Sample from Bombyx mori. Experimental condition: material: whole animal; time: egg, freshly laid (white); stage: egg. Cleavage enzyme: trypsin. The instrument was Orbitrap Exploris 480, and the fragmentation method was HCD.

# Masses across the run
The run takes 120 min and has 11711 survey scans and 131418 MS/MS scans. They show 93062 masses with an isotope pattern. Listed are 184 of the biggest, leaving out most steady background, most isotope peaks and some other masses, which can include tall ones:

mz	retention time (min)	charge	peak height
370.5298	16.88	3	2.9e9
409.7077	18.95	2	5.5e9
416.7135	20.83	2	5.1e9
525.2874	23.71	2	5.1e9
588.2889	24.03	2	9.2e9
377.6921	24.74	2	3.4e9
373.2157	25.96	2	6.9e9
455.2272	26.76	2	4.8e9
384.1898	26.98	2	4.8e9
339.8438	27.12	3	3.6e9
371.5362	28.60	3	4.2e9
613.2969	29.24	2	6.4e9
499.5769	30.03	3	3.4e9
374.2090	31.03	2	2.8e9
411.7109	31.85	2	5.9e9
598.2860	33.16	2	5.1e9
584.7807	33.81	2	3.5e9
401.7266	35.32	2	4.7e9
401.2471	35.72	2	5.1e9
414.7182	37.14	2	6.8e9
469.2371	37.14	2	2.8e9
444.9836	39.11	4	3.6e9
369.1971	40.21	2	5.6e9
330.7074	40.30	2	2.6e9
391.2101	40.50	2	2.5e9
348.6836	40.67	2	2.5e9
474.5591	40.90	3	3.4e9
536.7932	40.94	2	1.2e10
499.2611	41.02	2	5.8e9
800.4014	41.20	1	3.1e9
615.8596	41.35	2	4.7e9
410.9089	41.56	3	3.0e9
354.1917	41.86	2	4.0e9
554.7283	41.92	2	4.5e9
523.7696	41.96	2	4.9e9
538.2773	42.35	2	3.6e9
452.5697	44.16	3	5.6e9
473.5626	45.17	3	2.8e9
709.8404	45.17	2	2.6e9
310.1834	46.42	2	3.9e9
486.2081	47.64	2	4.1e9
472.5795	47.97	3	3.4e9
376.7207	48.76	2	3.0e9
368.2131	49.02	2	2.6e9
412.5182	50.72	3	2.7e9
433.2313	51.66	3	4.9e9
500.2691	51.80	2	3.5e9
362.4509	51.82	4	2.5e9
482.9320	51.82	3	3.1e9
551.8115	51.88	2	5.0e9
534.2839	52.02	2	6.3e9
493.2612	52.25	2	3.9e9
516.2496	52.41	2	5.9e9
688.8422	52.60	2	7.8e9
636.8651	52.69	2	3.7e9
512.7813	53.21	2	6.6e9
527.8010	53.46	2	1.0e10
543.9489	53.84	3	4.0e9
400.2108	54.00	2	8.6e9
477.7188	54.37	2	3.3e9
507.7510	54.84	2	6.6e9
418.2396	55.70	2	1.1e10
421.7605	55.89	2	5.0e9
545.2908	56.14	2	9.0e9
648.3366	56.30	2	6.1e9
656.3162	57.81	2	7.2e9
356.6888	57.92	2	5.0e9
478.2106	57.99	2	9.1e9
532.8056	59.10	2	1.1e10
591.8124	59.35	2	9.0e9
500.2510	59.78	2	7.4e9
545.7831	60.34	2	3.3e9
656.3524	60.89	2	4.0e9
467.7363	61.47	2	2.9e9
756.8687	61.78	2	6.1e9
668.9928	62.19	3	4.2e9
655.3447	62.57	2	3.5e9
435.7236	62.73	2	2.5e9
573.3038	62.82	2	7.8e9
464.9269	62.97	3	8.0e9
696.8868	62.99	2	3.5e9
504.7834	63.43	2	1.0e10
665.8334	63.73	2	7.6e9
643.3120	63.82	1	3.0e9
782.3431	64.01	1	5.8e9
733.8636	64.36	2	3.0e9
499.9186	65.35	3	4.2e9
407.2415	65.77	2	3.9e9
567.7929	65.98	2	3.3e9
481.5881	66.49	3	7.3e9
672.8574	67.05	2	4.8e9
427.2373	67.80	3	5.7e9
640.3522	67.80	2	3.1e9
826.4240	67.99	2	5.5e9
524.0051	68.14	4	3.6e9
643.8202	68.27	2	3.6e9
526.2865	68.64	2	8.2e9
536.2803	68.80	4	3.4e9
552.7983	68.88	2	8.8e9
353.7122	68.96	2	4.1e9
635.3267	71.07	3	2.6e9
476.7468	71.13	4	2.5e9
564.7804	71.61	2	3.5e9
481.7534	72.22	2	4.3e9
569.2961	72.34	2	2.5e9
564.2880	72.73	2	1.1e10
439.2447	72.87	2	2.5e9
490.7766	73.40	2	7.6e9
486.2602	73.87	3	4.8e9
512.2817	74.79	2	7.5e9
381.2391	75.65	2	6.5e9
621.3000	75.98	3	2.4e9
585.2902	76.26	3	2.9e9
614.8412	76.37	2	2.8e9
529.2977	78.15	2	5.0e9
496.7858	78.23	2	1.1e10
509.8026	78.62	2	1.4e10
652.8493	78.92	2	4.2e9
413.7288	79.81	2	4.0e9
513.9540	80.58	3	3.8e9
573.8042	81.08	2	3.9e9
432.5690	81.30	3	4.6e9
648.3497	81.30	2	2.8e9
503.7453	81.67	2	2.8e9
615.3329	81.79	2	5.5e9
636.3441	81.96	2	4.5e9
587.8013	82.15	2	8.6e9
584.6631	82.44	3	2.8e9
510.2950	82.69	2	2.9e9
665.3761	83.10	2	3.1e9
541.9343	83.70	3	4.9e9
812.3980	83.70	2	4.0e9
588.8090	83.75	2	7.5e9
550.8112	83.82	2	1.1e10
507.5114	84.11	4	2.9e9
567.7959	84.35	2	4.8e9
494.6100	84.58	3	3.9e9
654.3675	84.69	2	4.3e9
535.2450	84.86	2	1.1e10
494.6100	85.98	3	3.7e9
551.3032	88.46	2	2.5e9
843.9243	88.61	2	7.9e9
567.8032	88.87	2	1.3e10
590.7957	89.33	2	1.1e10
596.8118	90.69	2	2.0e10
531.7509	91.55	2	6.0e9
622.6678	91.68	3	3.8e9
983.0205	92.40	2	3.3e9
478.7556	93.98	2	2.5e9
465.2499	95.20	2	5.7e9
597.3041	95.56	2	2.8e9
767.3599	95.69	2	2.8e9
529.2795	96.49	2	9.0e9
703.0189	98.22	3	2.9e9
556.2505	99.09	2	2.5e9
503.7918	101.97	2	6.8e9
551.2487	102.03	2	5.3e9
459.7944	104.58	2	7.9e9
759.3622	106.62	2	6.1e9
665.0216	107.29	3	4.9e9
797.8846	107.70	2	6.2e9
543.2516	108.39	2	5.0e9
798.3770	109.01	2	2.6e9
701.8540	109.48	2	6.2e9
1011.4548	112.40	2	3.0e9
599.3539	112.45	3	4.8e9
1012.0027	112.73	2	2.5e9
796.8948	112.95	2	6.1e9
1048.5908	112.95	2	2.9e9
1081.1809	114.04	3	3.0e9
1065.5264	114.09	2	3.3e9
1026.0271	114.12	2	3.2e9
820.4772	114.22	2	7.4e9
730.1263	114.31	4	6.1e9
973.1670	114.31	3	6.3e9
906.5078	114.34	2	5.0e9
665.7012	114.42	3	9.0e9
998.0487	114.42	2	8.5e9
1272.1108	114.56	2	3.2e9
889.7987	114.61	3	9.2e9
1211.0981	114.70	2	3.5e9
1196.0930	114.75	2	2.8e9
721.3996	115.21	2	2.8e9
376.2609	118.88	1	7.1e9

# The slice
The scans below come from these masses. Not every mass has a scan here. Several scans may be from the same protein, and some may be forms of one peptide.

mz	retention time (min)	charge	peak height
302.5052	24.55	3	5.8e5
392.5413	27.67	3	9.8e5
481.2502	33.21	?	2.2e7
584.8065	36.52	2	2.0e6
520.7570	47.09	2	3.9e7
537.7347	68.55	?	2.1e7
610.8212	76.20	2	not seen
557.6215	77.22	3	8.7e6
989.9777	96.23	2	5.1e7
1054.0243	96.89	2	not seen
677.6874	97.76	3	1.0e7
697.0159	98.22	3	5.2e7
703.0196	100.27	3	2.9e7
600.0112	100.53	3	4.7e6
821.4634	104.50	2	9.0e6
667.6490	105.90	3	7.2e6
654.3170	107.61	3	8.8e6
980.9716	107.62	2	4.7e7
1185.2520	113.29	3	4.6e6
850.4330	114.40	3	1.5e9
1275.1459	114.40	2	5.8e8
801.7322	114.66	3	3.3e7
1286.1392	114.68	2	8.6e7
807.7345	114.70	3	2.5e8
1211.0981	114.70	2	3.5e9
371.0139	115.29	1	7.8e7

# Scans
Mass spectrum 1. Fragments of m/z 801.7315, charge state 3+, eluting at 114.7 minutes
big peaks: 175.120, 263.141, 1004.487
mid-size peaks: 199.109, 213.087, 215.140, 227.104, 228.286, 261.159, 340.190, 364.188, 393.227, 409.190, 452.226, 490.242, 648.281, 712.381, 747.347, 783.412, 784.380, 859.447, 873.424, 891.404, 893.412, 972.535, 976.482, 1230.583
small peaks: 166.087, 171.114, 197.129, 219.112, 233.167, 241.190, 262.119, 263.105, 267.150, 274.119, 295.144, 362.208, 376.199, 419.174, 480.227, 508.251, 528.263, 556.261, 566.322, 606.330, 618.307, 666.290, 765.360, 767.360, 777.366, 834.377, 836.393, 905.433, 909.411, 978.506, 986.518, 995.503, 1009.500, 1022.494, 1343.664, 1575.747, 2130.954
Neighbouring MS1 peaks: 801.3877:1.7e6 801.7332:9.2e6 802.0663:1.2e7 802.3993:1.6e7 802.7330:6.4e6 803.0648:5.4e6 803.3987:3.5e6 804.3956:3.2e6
Peptide call: no peptide assigned

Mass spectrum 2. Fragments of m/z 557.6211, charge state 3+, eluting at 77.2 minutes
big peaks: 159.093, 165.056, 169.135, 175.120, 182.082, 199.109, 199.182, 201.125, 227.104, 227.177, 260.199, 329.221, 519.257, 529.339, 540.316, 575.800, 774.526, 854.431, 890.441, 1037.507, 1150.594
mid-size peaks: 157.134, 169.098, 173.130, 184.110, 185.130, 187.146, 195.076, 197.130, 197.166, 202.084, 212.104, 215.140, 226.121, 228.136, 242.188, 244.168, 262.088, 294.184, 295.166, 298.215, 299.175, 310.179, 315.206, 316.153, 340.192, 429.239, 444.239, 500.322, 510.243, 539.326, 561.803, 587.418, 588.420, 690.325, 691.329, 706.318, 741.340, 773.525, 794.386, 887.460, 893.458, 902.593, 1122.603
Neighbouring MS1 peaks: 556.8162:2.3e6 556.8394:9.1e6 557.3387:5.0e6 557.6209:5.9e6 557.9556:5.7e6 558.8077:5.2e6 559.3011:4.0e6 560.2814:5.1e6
Peptide call: KAVGHDGEVSGLPEIY - 90%
From: a variant or close relative of Low molecular mass lipoprotein PBMHP-12 (P09335)
Fragment annotation: 182.082 (y1) | 228.136 (AVG internal) | 295.166 (y2) | 316.153 (EVS internal) | 519.257 (b11^2) | 575.800 (b12^2) | 794.386 (b8) | 893.458 (b9) | 1037.507 (b11) | 1122.603 (a12) | 1150.594 (b12)

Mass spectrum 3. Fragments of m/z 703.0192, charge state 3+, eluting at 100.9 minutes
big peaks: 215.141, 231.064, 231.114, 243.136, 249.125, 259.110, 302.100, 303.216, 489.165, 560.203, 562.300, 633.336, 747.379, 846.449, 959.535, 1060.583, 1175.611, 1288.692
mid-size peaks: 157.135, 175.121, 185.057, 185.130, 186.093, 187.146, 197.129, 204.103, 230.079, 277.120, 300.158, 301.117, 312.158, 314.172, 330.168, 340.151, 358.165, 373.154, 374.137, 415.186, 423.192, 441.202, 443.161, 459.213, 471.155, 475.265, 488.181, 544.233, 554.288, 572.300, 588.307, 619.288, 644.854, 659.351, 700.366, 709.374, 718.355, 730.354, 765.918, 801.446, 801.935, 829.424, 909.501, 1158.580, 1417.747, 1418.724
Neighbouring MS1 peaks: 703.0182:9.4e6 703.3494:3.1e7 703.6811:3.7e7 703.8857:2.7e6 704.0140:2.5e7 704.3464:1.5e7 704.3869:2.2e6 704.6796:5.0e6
Peptide call: EFNDALELDTIVNASGDRK - 99%
From: a variant or close relative of Low molecular mass lipoprotein PBMHP-12 (P09335)
Fragment annotation: 157.135 (AL-28 internal) | 185.130 (AL internal) | 187.146 (TI-28 internal) | 197.129 (TI-18 internal) | 215.141 (TI internal) | 230.079 (ND internal) | 243.136 (LE internal) | 249.125 (a2) | 259.110 (b2-18) | 277.120 (b2) | 300.158 (DAL internal) | 301.117 (NDA internal) | 303.216 (y2) | 312.158 (LDT-18 internal) | 314.172 (ALE internal) | 330.168 (LDT internal) | 340.151 (ELD-18 internal) | 358.165 (ELD internal) | 373.154 (b3-18) | 374.137 (b3-17) | 459.213 (ELDT internal) | 475.265 (y4) | 488.181 (b4-18) | 489.165 (b4-17) | 560.203 (b5-17) | 562.300 (y5) | 588.307 (y11^2) | 633.336 (y6) | 644.854 (y12^2) | 700.366 (y13-18^2) | 709.374 (y13^2) | 730.354 (y7-17) | 747.379 (y7) | 765.918 (y14^2) | 829.424 (y8-17) | 846.449 (y8) | 959.535 (y9) | 1060.583 (y10) | 1158.580 (y11-17) | 1175.611 (y11) | 1288.692 (y12) | 1417.747 (y13)

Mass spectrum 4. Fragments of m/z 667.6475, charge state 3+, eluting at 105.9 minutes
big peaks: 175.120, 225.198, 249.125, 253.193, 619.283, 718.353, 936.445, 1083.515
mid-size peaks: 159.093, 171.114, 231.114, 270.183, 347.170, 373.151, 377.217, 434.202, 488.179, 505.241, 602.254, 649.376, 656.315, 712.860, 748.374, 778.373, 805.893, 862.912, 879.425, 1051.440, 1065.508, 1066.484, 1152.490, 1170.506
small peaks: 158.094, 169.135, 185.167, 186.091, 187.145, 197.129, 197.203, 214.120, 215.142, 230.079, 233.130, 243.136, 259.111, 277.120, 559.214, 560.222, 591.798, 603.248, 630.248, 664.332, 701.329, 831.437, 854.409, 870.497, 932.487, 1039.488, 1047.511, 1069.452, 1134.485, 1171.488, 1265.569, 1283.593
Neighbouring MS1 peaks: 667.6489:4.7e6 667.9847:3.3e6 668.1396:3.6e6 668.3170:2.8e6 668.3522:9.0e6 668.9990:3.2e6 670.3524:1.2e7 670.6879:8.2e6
Compared with scan 3, this peptide measures about 106.12 Da lighter. Shared peaks include that scan's b2. Shifted by that mass, divided by the ion's charge: that scan's y13^2 to 656.315 (y12^2 here), y14^2 to 712.860 (y13^2 here).
Peptide call: EFNDALELDTIVNASGDR plus a sodium ion in place of a proton (+21.982 Da), site not determined - 90%
From: a variant or close relative of Low molecular mass lipoprotein PBMHP-12 (P09335)
Fragment annotation: 158.094 (y1-17) | 175.120 (y1) | 187.145 (TI-28 internal) | 197.129 (TI-18 internal) | 214.120 (VN internal) | 215.142 (TI internal) | 230.079 (ND internal) | 249.125 (a2) | 259.111 (b2-18) | 277.120 (b2) | 347.170 (y3) | 373.151 (b3-18) | 434.202 (y4) | 488.179 (b4-18) | 505.241 (y5) | 559.214 (b5-18) | 602.254 (y6-17) | 619.283 (y6) | 656.315 (y12^2) | 701.329 (y7-17) | 712.860 (y13^2) | 718.353 (y7) | 748.374 (y14^2) | 805.893 (y15^2) | 831.437 (y8) | 862.912 (y16^2) | 932.487 (y9) | 936.445 (y17^2) | 1047.511 (y10) | 1051.440 (b9-18) | 1069.452 (b9) | 1152.490 (b10-18) | 1170.506 (b10) | 1265.569 (b11-18) | 1283.593 (b11)

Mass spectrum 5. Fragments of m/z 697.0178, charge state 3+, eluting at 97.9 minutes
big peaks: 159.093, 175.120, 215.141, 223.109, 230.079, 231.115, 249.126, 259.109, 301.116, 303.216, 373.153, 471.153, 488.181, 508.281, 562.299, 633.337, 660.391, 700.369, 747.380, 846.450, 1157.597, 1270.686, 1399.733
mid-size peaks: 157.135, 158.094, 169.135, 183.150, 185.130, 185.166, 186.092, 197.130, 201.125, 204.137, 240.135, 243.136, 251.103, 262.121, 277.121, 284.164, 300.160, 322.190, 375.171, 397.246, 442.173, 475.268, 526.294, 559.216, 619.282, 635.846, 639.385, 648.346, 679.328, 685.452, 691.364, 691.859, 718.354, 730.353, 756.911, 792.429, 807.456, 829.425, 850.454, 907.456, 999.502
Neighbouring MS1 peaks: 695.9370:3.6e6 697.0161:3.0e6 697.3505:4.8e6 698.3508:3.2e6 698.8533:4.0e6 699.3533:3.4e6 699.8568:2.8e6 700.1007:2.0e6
Compared with scan 3, this peptide measures about 18.00 Da lighter. Shared peaks include that scan's b2, y2, y4, y5, y6, y7 and y8. Moved by the same mass, divided by the ion's charge: scan 3's y11 to 1157.597, y12 to 1270.686, y12^2 to 635.846, y13 to 1399.733, y13^2 to 700.369.
Peptide call: EFNDALELD(-h2o)TIVNASGDRK - 50%; EFNDALELDT(-h2o)IVNASGDRK - 35%
Too few site-determining ions to place the modification firmly.
From: a variant or close relative of Low molecular mass lipoprotein PBMHP-12 (P09335)
Fragment annotation (best match): 157.135 (AL-28 internal) | 185.130 (AL internal) | 197.130 (TI-18 internal) | 215.141 (TI internal) | 230.079 (ND internal) | 243.136 (LE internal) | 249.126 (a2) | 259.109 (b2-18) | 262.121 (FN internal) | 277.121 (b2) | 300.160 (DAL internal) | 301.116 (NDA internal) | 303.216 (y2) | 373.153 (b3-18) | 475.268 (y4) | 488.181 (b4-18) | 559.216 (b5-18) | 562.299 (y5) | 633.337 (y6) | 635.846 (y12^2) | 691.364 (y13-18^2) | 691.859 (y13-17^2) | 700.369 (y13^2) | 730.353 (y7-17) | 747.380 (y7) | 756.911 (y14^2) | 792.429 (y15^2) | 829.425 (y8-17) | 846.450 (y8) | 1157.597 (y11) | 1270.686 (y12) | 1399.733 (y13)

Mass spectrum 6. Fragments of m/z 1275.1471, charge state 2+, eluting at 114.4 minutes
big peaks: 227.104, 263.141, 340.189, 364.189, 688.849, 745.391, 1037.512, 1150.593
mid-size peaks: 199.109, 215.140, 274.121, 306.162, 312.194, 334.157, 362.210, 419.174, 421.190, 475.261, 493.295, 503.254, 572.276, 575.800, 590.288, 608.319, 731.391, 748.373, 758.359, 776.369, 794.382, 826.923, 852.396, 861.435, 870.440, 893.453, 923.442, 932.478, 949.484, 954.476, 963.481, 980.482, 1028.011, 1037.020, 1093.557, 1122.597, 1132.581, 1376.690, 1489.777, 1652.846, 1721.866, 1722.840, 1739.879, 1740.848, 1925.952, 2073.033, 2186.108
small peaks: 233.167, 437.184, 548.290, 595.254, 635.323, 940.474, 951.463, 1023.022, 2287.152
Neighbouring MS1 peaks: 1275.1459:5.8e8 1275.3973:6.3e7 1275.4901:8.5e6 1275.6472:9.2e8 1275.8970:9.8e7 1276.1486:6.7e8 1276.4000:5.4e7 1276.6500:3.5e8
Relative to scan 2, the neutral mass is about 878.44 Da heavier. Shared peaks include that scan's b8, b9, b11, b12 and b12^2.
Peptide call: KAVGHDGEVSGLPEIYSWFITPF - 99%
From: a variant or close relative of Low molecular mass lipoprotein PBMHP-12 (P09335)
Fragment annotation: 199.109 (TP internal) | 215.140 (IT internal) | 227.104 (PE internal) | 263.141 (y2) | 274.121 (SW internal) | 306.162 (WF-28 internal) | 312.194 (ITP internal) | 334.157 (WF internal) | 340.189 (LPE internal) | 362.210 (FIT internal) | 364.189 (y3) | 419.174 (YSW-18 internal) | 421.190 (SWF internal) | 437.184 (YSW internal) | 493.295 (b5) | 503.254 (PEIY internal) | 548.290 (WFIT internal) | 575.800 (b12^2) | 590.288 (PEIYS internal) | 608.319 (b6) | 688.849 (b14^2) | 745.391 (b15^2) | 776.369 (b8-18) | 794.382 (b8) | 826.923 (b16^2) | 861.435 (b17-18^2) | 870.440 (b17^2) | 893.453 (b9) | 954.476 (b18-18^2) | 963.481 (b18^2) | 980.482 (b10) | 1028.011 (b19-18^2) | 1037.020 (b19^2) | 1037.512 (b11) | 1093.557 (b20^2) | 1122.597 (a12) | 1132.581 (b12-18) | 1150.593 (b12) | 1376.690 (b14) | 1489.777 (b15) | 1652.846 (b16) | 1721.866 (b17-18) | 1722.840 (b17-17) | 1739.879 (b17) | 1925.952 (b18) | 2073.033 (b19) | 2186.108 (b20) | 2287.152 (b21)

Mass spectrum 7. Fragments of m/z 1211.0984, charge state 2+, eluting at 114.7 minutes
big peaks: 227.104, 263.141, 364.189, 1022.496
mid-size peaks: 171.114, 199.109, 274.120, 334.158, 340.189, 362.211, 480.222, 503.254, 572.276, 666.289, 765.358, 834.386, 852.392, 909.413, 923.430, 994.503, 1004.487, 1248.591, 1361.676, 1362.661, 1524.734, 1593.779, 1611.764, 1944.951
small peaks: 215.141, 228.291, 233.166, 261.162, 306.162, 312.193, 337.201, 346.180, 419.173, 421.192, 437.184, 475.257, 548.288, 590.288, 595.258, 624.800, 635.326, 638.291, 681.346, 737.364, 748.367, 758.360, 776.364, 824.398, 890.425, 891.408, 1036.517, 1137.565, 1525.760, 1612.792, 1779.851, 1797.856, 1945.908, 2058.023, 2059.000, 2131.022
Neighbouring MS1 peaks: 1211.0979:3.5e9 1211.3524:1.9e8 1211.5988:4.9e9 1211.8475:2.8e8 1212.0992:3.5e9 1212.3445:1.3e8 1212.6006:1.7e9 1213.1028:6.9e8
Compared with scan 6, this peptide measures about 128.10 Da lighter. The peaks in common include scan 6's y2 and y3. Moved by the same mass: scan 6's b6 to 480.222 (b5 here), b8 to 666.289 (b7 here), b9 to 765.358 (b8 here), b10 to 852.392 (b9 here), b11 to 909.413 (b10 here).
Peptide call: AVGHDGEVSGLPEIYSWFITPF - 99%
From: a variant or close relative of Low molecular mass lipoprotein PBMHP-12 (P09335)
Fragment annotation: 171.114 (b2) | 199.109 (TP internal) | 215.141 (IT internal) | 227.104 (PE internal) | 233.166 (FI-28 internal) | 261.162 (FI internal) | 263.141 (y2) | 274.120 (SW internal) | 306.162 (WF-28 internal) | 312.193 (ITP internal) | 334.158 (WF internal) | 340.189 (LPE internal) | 346.180 (y3-18) | 362.211 (FIT internal) | 364.189 (y3) | 419.173 (YSW-18 internal) | 421.192 (SWF internal) | 437.184 (YSW internal) | 480.222 (b5) | 503.254 (PEIY internal) | 548.288 (WFIT internal) | 590.288 (PEIYS internal) | 624.800 (b13^2) | 638.291 (a7) | 666.289 (b7) | 681.346 (b14^2) | 737.364 (a8) | 765.358 (b8) | 776.364 (PEIYSW internal) | 824.398 (a9) | 834.386 (b9-18) | 852.392 (b9) | 890.425 (b17-18^2) | 891.408 (b10-18) | 909.413 (b10) | 994.503 (a11) | 1004.487 (b11-18) | 1022.496 (b11) | 1248.591 (b13) | 1361.676 (b14) | 1524.734 (b15) | 1593.779 (b16-18) | 1611.764 (b16) | 1779.851 (b17-18) | 1797.856 (b17) | 2058.023 (b19)

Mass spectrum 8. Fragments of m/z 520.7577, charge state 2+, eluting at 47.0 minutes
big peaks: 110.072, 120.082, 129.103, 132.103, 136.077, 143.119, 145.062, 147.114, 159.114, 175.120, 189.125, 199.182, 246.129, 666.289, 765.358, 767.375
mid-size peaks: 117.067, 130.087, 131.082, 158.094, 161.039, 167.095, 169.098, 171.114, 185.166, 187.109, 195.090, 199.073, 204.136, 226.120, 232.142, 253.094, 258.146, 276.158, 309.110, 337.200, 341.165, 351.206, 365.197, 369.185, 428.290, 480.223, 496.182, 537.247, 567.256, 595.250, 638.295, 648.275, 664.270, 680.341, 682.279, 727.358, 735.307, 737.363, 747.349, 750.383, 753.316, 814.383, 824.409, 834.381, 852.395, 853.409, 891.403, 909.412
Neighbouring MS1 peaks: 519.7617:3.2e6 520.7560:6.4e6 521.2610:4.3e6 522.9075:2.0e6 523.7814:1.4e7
Against scan 7, the neutral mass is about 1380.68 Da lighter. The peaks in common include scan 7's b2, b5, b7, b8, b9 and b10.
Peptide call: AVGHDGEVSGL - 99%
From: a variant or close relative of Low molecular mass lipoprotein PBMHP-12 (P09335)
Fragment annotation: 110.072 (imm. H) | 117.067 (SG-28 internal) | 132.103 (y1) | 143.119 (a2) | 145.062 (SG internal) | 159.114 (VS-28 internal) | 167.095 (GH-28 internal) | 169.098 (VS-18 internal) | 171.114 (b2) | 187.109 (VS internal) | 189.125 (y2) | 195.090 (GH internal) | 253.094 (HD internal) | 258.146 (y3-18) | 276.158 (y3) | 337.200 (a4) | 365.197 (b4) | 480.223 (b5) | 537.247 (b6) | 638.295 (a7) | 648.275 (b7-18) | 666.289 (b7) | 737.363 (a8) | 747.349 (b8-18) | 765.358 (b8) | 834.381 (b9-18) | 852.395 (b9) | 891.403 (b10-18) | 909.412 (b10)

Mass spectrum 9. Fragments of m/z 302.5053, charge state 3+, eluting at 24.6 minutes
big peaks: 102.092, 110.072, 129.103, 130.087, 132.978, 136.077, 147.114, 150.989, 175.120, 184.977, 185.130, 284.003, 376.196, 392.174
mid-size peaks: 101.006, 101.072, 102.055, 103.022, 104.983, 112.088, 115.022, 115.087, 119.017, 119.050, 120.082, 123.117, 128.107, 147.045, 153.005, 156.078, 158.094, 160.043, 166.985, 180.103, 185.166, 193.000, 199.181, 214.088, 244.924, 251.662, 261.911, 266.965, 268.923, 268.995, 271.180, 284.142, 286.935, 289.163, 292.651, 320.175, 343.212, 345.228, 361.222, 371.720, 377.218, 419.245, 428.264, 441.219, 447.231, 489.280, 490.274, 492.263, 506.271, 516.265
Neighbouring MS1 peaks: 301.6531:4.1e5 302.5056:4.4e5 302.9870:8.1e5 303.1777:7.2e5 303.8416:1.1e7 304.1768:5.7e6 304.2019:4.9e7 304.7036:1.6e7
Peptide call: YRPLSNR - 90%
From: dihydrofolate reductase (101745190, J7GQW2)
Fragment annotation: 112.088 (imm. R-17) | 136.077 (imm. Y) | 158.094 (y1-17) | 175.120 (y1) | 289.163 (y2) | 320.175 (b2) | 371.720 (y6^2) | 376.196 (y3) | 489.280 (y4)

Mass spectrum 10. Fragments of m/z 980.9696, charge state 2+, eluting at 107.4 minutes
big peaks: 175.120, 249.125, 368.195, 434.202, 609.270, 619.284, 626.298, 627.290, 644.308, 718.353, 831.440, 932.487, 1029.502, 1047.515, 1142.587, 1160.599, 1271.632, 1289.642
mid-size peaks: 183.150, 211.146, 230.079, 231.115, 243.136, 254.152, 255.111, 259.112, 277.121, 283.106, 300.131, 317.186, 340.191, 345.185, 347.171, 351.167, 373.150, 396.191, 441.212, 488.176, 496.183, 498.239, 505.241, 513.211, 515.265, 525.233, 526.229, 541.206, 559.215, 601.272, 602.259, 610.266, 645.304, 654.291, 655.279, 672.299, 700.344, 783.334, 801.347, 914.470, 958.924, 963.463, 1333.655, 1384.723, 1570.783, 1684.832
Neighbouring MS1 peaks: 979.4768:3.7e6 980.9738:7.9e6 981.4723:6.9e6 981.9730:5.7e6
Peptide call: not identified

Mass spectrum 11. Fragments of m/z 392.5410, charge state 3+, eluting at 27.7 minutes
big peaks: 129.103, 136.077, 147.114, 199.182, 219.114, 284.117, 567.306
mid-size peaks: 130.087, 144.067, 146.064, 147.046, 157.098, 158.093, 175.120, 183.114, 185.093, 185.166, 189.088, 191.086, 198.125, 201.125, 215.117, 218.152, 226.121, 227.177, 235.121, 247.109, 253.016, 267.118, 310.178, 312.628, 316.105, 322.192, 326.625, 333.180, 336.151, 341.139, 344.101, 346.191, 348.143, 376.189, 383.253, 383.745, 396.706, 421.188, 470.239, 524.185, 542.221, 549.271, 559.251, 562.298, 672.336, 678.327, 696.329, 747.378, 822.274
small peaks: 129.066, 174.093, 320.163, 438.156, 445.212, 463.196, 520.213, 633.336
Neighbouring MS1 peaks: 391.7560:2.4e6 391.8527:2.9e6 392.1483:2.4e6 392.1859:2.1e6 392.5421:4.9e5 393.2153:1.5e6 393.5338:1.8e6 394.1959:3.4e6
Relative to scan 3, this peptide measures about 931.43 Da lighter. The peaks in common include that scan's y5, y6 and y7.
Peptide call: DTIVNASGDRK - 60%
From: a variant or close relative of Low molecular mass lipoprotein PBMHP-12 (P09335), if the peptide is right
Fragment annotation: 129.103 (y1-18) | 130.087 (y1-17) | 147.114 (y1) | 189.088 (a2) | 562.298 (y5) | 633.336 (y6) | 747.378 (y7)

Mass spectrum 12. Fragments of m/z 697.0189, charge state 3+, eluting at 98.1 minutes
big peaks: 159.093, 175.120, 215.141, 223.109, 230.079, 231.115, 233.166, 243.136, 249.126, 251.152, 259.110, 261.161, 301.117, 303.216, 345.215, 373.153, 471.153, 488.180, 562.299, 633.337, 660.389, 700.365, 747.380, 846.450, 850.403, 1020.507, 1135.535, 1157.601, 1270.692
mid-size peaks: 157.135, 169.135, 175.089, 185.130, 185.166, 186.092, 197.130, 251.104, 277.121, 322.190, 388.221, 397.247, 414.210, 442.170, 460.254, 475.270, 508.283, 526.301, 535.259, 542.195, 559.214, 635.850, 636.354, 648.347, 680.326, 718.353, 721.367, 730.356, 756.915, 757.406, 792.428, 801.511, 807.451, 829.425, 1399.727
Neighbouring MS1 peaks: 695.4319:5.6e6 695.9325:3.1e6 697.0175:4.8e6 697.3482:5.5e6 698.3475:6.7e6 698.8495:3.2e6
Relative to scan 3, the neutral mass is about 18.00 Da lighter. The peaks in common include scan 3's b2, y2, y4, y5, y6, y7 and y8. Shifted by that mass, divided by the ion's charge: scan 3's y11 to 1157.601, y12 to 1270.692, y12^2 to 635.850, y13 to 1399.727, y13^2 to 700.365.
Peptide call: EFNDALELD(-h2o)TIVNASGDRK - 50%; EFNDALELDT(-h2o)IVNASGDRK - 35%
Too few site-determining ions to place the modification firmly.
From: a variant or close relative of Low molecular mass lipoprotein PBMHP-12 (P09335)
Fragment annotation (best match): 157.135 (AL-28 internal) | 185.130 (AL internal) | 197.130 (TI-18 internal) | 215.141 (TI internal) | 230.079 (ND internal) | 243.136 (LE internal) | 249.126 (a2) | 259.110 (b2-18) | 277.121 (b2) | 301.117 (NDA internal) | 303.216 (y2) | 373.153 (b3-18) | 475.270 (y4) | 488.180 (b4-18) | 559.214 (b5-18) | 562.299 (y5) | 633.337 (y6) | 635.850 (y12^2) | 636.354 (y12^2 M+1) | 700.365 (y13^2) | 730.356 (y7-17) | 747.380 (y7) | 756.915 (y14^2) | 792.428 (y15^2) | 829.425 (y8-17) | 846.450 (y8) | 1157.601 (y11) | 1270.692 (y12) | 1399.727 (y13)

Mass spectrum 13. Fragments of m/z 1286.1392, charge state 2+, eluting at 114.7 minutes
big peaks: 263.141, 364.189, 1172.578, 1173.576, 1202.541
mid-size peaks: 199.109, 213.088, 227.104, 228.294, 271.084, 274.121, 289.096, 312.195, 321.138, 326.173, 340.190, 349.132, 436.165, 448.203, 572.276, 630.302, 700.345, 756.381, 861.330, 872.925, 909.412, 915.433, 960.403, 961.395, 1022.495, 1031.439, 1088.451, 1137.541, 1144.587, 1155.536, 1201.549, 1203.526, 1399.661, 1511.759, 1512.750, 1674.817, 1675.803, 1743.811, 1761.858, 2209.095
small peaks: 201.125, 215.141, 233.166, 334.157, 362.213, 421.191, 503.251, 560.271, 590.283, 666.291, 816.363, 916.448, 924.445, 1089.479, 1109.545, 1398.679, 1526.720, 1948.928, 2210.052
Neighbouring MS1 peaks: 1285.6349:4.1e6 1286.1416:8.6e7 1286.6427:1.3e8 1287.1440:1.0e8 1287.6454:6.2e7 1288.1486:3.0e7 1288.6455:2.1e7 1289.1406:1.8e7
Relative to scan 6, this peptide measures about 21.98 Da heavier. The peaks in common include that scan's y2 and y3. Shifted by that mass: scan 6's b6 to 630.302, b8 to 816.363, b9 to 915.433, b12 to 1172.578, b14 to 1398.679.
Peptide call: KAVGHDGEVSGLPEIYSWFITPF, carrying a sodium ion in place of a proton (+21.982 Da) at an undetermined site - 90%
From: a variant or close relative of Low molecular mass lipoprotein PBMHP-12 (P09335)
Fragment annotation: 199.109 (TP internal) | 215.141 (IT internal) | 227.104 (PE internal) | 263.141 (y2) | 274.121 (SW internal) | 312.195 (ITP internal) | 334.157 (WF internal) | 340.190 (LPE internal) | 364.189 (y3) | 421.191 (SWF internal) | 503.251 (PEIY internal) | 590.283 (PEIYS internal) | 630.302 (b6) | 756.381 (b15^2) | 816.363 (b8) | 872.925 (b17-17^2) | 915.433 (b9) | 1155.536 (b12-17) | 1172.578 (b12) | 1173.576 (b12 M+1) | 1398.679 (b14) | 1511.759 (b15) | 1512.750 (b15 M+1) | 1674.817 (b16) | 1743.811 (b17-18) | 1761.858 (b17)

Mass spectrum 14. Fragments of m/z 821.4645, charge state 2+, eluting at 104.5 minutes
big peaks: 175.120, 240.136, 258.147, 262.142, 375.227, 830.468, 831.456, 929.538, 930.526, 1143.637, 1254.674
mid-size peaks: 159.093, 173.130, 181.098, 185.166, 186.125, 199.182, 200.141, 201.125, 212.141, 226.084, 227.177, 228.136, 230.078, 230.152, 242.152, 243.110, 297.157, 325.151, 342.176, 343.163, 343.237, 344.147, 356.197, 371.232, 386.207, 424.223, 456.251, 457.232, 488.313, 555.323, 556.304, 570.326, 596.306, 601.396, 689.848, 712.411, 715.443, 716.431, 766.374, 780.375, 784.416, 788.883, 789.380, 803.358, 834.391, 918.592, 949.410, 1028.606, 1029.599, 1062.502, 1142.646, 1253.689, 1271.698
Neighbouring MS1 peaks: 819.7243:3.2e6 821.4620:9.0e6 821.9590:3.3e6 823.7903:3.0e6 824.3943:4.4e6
Peptide call: GSIIQNVVDDLIIDK - 99%
From: a variant or close relative of Low molecular mass lipoprotein PBMHP-12 (P09335)
Fragment annotation: 173.130 (SI-28 internal) | 199.182 (II-28 internal) | 201.125 (SI internal) | 227.177 (II internal) | 230.152 (a3) | 240.136 (b3-18) | 242.152 (IQ internal) | 243.110 (QN internal) | 258.147 (b3) | 262.142 (y2) | 343.237 (a4) | 344.147 (DDL internal) | 356.197 (IQN internal) | 371.232 (b4) | 375.227 (y3) | 457.232 (DDLI internal) | 488.313 (y4) | 596.306 (b6-17) | 601.396 (y5) | 712.411 (b7) | 716.431 (y6) | 831.456 (y7) | 930.526 (y8) | 1029.599 (y9) | 1143.637 (y10) | 1253.689 (y11-18) | 1254.674 (y11-17) | 1271.698 (y11)

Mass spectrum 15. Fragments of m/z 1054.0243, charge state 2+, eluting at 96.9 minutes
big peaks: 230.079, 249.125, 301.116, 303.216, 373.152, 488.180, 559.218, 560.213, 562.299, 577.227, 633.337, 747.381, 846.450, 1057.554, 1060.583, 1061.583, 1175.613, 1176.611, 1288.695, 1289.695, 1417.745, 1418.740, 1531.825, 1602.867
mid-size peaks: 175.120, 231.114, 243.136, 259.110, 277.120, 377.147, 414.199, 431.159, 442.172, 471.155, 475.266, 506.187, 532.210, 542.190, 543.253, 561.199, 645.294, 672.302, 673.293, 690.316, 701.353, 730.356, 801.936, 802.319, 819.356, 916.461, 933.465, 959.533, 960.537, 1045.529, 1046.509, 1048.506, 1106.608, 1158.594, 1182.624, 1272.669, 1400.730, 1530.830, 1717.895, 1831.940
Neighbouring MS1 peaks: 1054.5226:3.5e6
Same neutral mass as scan 3, in a different charge state, but 4 min earlier. The peaks in common include scan 3's y6, y7, y8, y9, y10, y11, y12 and y13.
Peptide call: EFNDALELDTIVNASGDRK - 99%
From: a variant or close relative of Low molecular mass lipoprotein PBMHP-12 (P09335)
Fragment annotation: 230.079 (ND internal) | 243.136 (LE internal) | 249.125 (a2) | 259.110 (b2-18) | 277.120 (b2) | 301.116 (NDA internal) | 303.216 (y2) | 373.152 (b3-18) | 377.147 (FND internal) | 414.199 (NDAL internal) | 475.266 (y4) | 488.180 (b4-18) | 506.187 (b4) | 559.218 (b5-18) | 562.299 (y5) | 577.227 (b5) | 633.337 (y6) | 672.302 (b6-18) | 673.293 (b6-17) | 690.316 (b6) | 730.356 (y7-17) | 747.381 (y7) | 819.356 (b7) | 846.450 (y8) | 959.533 (y9) | 960.537 (y9 M+1) | 1060.583 (y10) | 1061.583 (y10 M+1) | 1158.594 (y11-17) | 1175.613 (y11) | 1288.695 (y12) | 1417.745 (y13) | 1530.830 (y14)

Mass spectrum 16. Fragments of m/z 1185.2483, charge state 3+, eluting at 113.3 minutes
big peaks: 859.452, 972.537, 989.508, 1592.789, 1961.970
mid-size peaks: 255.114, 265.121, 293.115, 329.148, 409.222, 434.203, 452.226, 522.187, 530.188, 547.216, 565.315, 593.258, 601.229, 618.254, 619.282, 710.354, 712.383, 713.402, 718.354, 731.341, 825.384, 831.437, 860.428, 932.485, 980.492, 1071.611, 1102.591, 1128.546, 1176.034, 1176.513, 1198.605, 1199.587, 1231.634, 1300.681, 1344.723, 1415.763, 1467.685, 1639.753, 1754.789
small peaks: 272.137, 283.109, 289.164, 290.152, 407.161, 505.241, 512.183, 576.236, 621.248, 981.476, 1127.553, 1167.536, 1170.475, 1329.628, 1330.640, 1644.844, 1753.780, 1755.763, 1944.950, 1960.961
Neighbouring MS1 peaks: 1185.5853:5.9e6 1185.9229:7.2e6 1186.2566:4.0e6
Peptide call: YENDVLFFIYNREFNDALELDTIVNASGDR as its M+1 isotope - 85%
From: a variant or close relative of Low molecular mass lipoprotein PBMHP-12 (P09335)
Fragment annotation: 265.121 (a2) | 272.137 (y2-18) | 290.152 (y2) | 293.115 (b2) | 407.161 (b3) | 434.203 (y4) | 505.241 (y5) | 522.187 (b4) | 619.282 (y6) | 718.354 (y7) | 831.437 (y8) | 932.485 (y9)

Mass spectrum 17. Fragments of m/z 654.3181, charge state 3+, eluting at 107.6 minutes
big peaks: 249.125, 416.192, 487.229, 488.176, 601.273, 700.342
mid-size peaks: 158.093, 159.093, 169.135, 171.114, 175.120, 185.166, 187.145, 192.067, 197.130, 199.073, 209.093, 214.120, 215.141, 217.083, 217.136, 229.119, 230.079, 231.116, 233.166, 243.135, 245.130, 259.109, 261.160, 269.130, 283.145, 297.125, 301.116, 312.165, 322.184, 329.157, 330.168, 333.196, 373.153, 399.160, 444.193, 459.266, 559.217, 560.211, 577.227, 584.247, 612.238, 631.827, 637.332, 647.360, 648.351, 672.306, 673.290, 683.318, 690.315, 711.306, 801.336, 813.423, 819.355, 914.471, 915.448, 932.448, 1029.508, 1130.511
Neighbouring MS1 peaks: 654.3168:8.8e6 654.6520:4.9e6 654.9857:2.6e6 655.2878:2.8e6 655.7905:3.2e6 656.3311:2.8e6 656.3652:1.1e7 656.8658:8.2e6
Against scan 15, the neutral mass is about 146.10 Da lighter. Recurring here: scan 15's b5, b6 and b7. Moved by the same mass: that scan's y4 to 329.157 (y3 here), y5 to 416.192 (y4 here), y6 to 487.229 (y5 here), y7 to 601.273 (y6 here), y8 to 700.342 (y7 here).
Peptide call: EFNDALELDTIVNASGD(-h2o)R - 85%
From: a variant or close relative of Low molecular mass lipoprotein PBMHP-12 (P09335)
Fragment annotation: 158.093 (y1-17) | 175.120 (y1) | 187.145 (TI-28 internal) | 197.130 (TI-18 internal) | 199.073 (DT-18 internal) | 214.120 (VN internal) | 215.141 (TI internal) | 217.083 (DT internal) | 229.119 (LD internal) | 230.079 (ND internal) | 243.135 (LE internal) | 249.125 (a2) | 259.109 (b2-18) | 301.116 (NDA internal) | 329.157 (y3) | 330.168 (LDT internal) | 373.153 (b3-18) | 399.160 (y4-17) | 416.192 (y4) | 487.229 (y5) | 488.176 (b4-18) | 559.217 (b5-18) | 560.211 (b5-17) | 577.227 (b5) | 584.247 (y6-17) | 601.273 (y6) | 672.306 (b6-18) | 673.290 (b6-17) | 683.318 (y7-17) | 690.315 (b6) | 700.342 (y7) | 801.336 (b7-18) | 813.423 (y8) | 819.355 (b7) | 914.471 (y9) | 932.448 (b8) | 1029.508 (y10) | 1130.511 (b10-18)

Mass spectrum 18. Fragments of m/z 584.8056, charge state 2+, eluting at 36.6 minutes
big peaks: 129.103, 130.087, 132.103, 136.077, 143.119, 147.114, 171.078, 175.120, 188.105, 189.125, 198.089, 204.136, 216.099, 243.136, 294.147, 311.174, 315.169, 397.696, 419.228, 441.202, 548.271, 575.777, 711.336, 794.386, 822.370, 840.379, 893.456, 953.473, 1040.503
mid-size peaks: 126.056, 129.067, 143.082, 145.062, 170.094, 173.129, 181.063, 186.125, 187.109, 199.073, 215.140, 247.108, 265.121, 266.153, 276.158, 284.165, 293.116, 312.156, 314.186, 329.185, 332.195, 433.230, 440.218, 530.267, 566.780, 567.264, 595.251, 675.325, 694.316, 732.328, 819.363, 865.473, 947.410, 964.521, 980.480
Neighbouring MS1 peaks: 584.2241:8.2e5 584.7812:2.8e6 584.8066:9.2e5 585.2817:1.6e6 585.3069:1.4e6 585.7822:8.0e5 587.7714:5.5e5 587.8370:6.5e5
Relative to scan 8, the neutral mass is about 128.10 Da heavier. The peaks in common include that scan's y1, y2 and y3. Shifted by that mass: scan 8's b7 to 794.386 (b8 here), b8 to 893.456 (b9 here), b9 to 980.480 (b10 here).
Peptide call: KAVGHDGEVSGL - 75%
From: a variant or close relative of Low molecular mass lipoprotein PBMHP-12 (P09335), if the peptide is right
Fragment annotation: 132.103 (y1) | 189.125 (y2) | 276.158 (y3) | 397.696 (b8^2) | 794.386 (b8) | 893.456 (b9) | 980.480 (b10) | 1040.503 (y11)

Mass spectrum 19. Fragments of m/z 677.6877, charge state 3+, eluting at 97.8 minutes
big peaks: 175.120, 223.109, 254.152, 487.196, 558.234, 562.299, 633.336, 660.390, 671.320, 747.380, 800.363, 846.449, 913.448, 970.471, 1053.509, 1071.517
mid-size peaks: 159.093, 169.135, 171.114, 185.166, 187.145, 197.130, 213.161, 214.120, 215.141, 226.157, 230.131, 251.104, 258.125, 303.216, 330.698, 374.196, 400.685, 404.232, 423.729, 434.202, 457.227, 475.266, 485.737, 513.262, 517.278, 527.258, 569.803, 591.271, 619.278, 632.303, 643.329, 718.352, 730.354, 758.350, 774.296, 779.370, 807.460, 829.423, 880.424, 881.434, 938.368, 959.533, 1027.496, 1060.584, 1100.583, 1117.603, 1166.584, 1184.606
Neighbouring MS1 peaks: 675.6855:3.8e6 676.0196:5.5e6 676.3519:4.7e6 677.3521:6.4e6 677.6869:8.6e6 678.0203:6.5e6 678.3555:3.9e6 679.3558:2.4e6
Peptide call: ERN(deam)DALELGAIVNASGDRK as its M+2 isotope - 90%
From: a variant or close relative of Low molecular mass lipoprotein PBMHP-12 (P09335)
Fragment annotation: 303.216 (y2) | 374.196 (y7^2) | 423.729 (y8^2) | 475.266 (y4) | 562.299 (y5) | 633.336 (y6) | 730.354 (y7-17) | 747.380 (y7) | 829.423 (y8-17) | 846.449 (y8) | 959.533 (y9) | 1166.584 (b11-17)

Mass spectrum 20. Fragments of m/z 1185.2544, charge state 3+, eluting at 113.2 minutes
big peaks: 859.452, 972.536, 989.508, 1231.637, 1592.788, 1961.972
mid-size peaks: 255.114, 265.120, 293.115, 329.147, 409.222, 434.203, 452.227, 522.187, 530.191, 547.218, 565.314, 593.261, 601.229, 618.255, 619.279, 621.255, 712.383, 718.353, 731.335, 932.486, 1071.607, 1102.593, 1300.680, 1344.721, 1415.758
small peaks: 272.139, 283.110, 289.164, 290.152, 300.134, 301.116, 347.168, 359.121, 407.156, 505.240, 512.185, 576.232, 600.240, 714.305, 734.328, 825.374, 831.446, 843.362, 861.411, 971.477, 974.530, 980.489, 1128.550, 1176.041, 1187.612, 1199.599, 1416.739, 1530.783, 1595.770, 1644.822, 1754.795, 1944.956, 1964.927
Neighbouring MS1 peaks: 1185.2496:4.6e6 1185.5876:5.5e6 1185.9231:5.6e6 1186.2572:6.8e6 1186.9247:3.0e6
Peptide call: YENDVLFFIYNREFNDALELDTIVNASGDR as its M+1 isotope - 85%
From: a variant or close relative of Low molecular mass lipoprotein PBMHP-12 (P09335)
Fragment annotation: 265.120 (a2) | 272.139 (y2-18) | 290.152 (y2) | 293.115 (b2) | 347.168 (y3) | 407.156 (b3) | 434.203 (y4) | 505.240 (y5) | 522.187 (b4) | 593.261 (a5) | 619.279 (y6) | 621.255 (b5) | 718.353 (y7) | 831.446 (y8) | 932.486 (y9) | 1964.927 (b15)

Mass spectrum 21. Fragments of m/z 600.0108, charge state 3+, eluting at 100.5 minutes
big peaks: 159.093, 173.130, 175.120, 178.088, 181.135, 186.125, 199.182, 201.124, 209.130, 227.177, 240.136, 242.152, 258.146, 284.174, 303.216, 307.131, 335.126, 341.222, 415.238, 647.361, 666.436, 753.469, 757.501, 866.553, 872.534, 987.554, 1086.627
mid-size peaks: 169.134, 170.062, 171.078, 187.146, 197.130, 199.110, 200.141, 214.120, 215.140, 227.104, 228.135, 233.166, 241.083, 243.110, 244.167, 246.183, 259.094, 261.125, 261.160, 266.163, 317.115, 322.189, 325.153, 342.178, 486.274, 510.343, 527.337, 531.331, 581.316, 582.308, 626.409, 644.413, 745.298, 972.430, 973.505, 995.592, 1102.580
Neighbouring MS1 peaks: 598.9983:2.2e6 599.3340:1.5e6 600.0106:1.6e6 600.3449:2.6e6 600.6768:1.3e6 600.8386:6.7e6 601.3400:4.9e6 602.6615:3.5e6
Relative to scan 14, this peptide measures about 156.10 Da heavier. The peaks in common include that scan's b3. Moved by the same mass: scan 14's y3 to 531.331 (y4 here), y4 to 644.413 (y5 here), y5 to 757.501 (y6 here), y6 to 872.534 (y7 here), y7 to 987.554 (y8 here).
Peptide call: GSIIQNVVDDLIIDKR - 99%
From: a variant or close relative of Low molecular mass lipoprotein PBMHP-12 (P09335)
Fragment annotation: 175.120 (y1) | 240.136 (b3-18) | 258.146 (b3) | 303.216 (y2) | 342.178 (QNV internal) | 531.331 (y4) | 626.409 (y5-18) | 644.413 (y5) | 757.501 (y6) | 872.534 (y7) | 987.554 (y8) | 1086.627 (y9)

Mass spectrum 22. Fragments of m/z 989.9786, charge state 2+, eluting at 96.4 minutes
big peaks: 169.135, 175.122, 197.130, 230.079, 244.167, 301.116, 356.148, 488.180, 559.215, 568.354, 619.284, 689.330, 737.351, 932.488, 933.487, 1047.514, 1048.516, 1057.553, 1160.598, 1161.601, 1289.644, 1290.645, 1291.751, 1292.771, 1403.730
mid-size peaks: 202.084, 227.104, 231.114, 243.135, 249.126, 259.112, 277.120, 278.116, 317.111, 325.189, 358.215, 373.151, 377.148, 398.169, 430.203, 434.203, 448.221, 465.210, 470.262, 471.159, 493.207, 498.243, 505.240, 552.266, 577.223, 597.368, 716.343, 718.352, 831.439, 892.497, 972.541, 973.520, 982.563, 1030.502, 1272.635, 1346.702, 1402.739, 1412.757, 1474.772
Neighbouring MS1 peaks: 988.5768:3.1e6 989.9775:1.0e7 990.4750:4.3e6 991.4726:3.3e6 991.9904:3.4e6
Compared with scan 17, the neutral mass is about 18.01 Da heavier. Shared peaks include that scan's y1. Moved by the same mass: that scan's y4 to 434.203, y5 to 505.240, y6 to 619.284, y7 to 718.352, y8 to 831.439.
Peptide call: EFNDALELDTIVNASGDR - 99%
From: a variant or close relative of Low molecular mass lipoprotein PBMHP-12 (P09335)
Fragment annotation: 175.122 (y1) | 249.126 (a2) | 259.112 (b2-18) | 277.120 (b2) | 301.116 (NDA internal) | 373.151 (b3-18) | 377.148 (FND internal) | 434.203 (y4) | 488.180 (b4-18) | 505.240 (y5) | 559.215 (b5-18) | 619.284 (y6) | 718.352 (y7) | 831.439 (y8) | 932.488 (y9) | 933.487 (y9 M+1) | 1047.514 (y10) | 1048.516 (y10 M+1) | 1160.598 (y11) | 1289.644 (y12) | 1402.739 (y13)

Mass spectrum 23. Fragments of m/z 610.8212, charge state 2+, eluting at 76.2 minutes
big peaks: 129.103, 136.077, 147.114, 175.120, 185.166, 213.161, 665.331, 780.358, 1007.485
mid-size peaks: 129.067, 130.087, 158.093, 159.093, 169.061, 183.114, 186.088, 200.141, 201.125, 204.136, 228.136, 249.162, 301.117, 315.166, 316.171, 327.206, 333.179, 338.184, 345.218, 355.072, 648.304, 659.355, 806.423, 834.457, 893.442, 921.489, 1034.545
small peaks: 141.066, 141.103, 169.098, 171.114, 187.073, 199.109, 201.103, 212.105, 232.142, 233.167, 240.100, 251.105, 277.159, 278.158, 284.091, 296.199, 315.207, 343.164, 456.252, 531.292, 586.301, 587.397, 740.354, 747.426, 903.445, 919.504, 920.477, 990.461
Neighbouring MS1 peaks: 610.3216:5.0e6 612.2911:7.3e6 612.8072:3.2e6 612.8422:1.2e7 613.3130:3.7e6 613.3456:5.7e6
Peptide call: ADLSSC(cam)SLLVR - 90%
From: Dimethylargininase (A0A8R2HND0)
Fragment annotation: 158.093 (y1-17) | 169.061 (b2-18) | 175.120 (y1) | 187.073 (b2) | 587.397 (y5) | 747.426 (y6) | 834.457 (y7) | 921.489 (y8)
Apparently also in the isolation window: VLNIDPTEYR, charge 2, m/z 610.32; its peaks: 213.161 (b2) | 327.206 (b3) | 338.184 (y2) | 665.331 (y5) | 780.358 (y6) | 893.442 (y7) | 1007.485 (y8)

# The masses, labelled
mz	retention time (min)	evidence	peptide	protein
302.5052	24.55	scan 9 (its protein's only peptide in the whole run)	YRPLSNR	dihydrofolate reductase (J7GQW2) (rests on one peptide)
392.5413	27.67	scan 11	DTIVNASGDRK (uncertain)	a variant or close relative of Low molecular mass lipoprotein PBMHP-12 (P09335), if the peptide is right
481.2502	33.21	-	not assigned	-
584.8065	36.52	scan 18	KAVGHDGEVSGL (uncertain)	a variant or close relative of Low molecular mass lipoprotein PBMHP-12 (P09335), if the peptide is right
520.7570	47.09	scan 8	AVGHDGEVSGL	a variant or close relative of Low molecular mass lipoprotein PBMHP-12 (P09335)
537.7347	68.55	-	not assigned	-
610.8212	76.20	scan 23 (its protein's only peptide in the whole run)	ADLSSC(cam)SLLVR	Dimethylargininase (A0A8R2HND0) (rests on one peptide)
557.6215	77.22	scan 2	KAVGHDGEVSGLPEIY	a variant or close relative of Low molecular mass lipoprotein PBMHP-12 (P09335)
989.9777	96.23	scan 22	EFNDALELDTIVNASGDR	a variant or close relative of Low molecular mass lipoprotein PBMHP-12 (P09335)
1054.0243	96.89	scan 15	EFNDALELDTIVNASGDRK	a variant or close relative of Low molecular mass lipoprotein PBMHP-12 (P09335)
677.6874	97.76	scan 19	ERN(deam)DALELGAIVNASGDRK as its M+2 isotope	a variant or close relative of Low molecular mass lipoprotein PBMHP-12 (P09335)
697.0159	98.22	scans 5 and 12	EFNDALELD(-h2o)TIVNASGDRK (site uncertain)	a variant or close relative of Low molecular mass lipoprotein PBMHP-12 (P09335)
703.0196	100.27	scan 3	EFNDALELDTIVNASGDRK	a variant or close relative of Low molecular mass lipoprotein PBMHP-12 (P09335)
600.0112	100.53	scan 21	GSIIQNVVDDLIIDKR	a variant or close relative of Low molecular mass lipoprotein PBMHP-12 (P09335)
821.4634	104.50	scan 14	GSIIQNVVDDLIIDK	a variant or close relative of Low molecular mass lipoprotein PBMHP-12 (P09335)
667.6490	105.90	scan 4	EFNDALELDTIVNASGDR + a sodium ion in place of a proton (+21.982 Da) (site open)	a variant or close relative of Low molecular mass lipoprotein PBMHP-12 (P09335)
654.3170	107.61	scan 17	EFNDALELDTIVNASGD(-h2o)R	a variant or close relative of Low molecular mass lipoprotein PBMHP-12 (P09335)
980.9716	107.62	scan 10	not assigned	-
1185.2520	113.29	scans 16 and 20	YENDVLFFIYNREFNDALELDTIVNASGDR as its M+1 isotope	a variant or close relative of Low molecular mass lipoprotein PBMHP-12 (P09335)
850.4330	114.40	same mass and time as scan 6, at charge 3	KAVGHDGEVSGLPEIYSWFITPF	a variant or close relative of Low molecular mass lipoprotein PBMHP-12 (P09335)
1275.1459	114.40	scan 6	KAVGHDGEVSGLPEIYSWFITPF	a variant or close relative of Low molecular mass lipoprotein PBMHP-12 (P09335)
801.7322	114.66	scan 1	not assigned	-
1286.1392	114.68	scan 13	KAVGHDGEVSGLPEIYSWFITPF plus a sodium ion in place of a proton (+21.982 Da), site not determined	a variant or close relative of Low molecular mass lipoprotein PBMHP-12 (P09335)
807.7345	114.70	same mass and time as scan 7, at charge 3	AVGHDGEVSGLPEIYSWFITPF	a variant or close relative of Low molecular mass lipoprotein PBMHP-12 (P09335)
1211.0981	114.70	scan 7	AVGHDGEVSGLPEIYSWFITPF	a variant or close relative of Low molecular mass lipoprotein PBMHP-12 (P09335)
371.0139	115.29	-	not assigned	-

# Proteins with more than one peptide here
- Scans 2, 3, 4, 5, 6, 7, 8, 12, 13, 14, 15, 16, 17, 19, 20, 21 and 22: 10 peptides of Low molecular mass lipoprotein PBMHP-12 (P09335) or of its close relatives. Scans 11 and 18 may belong here too.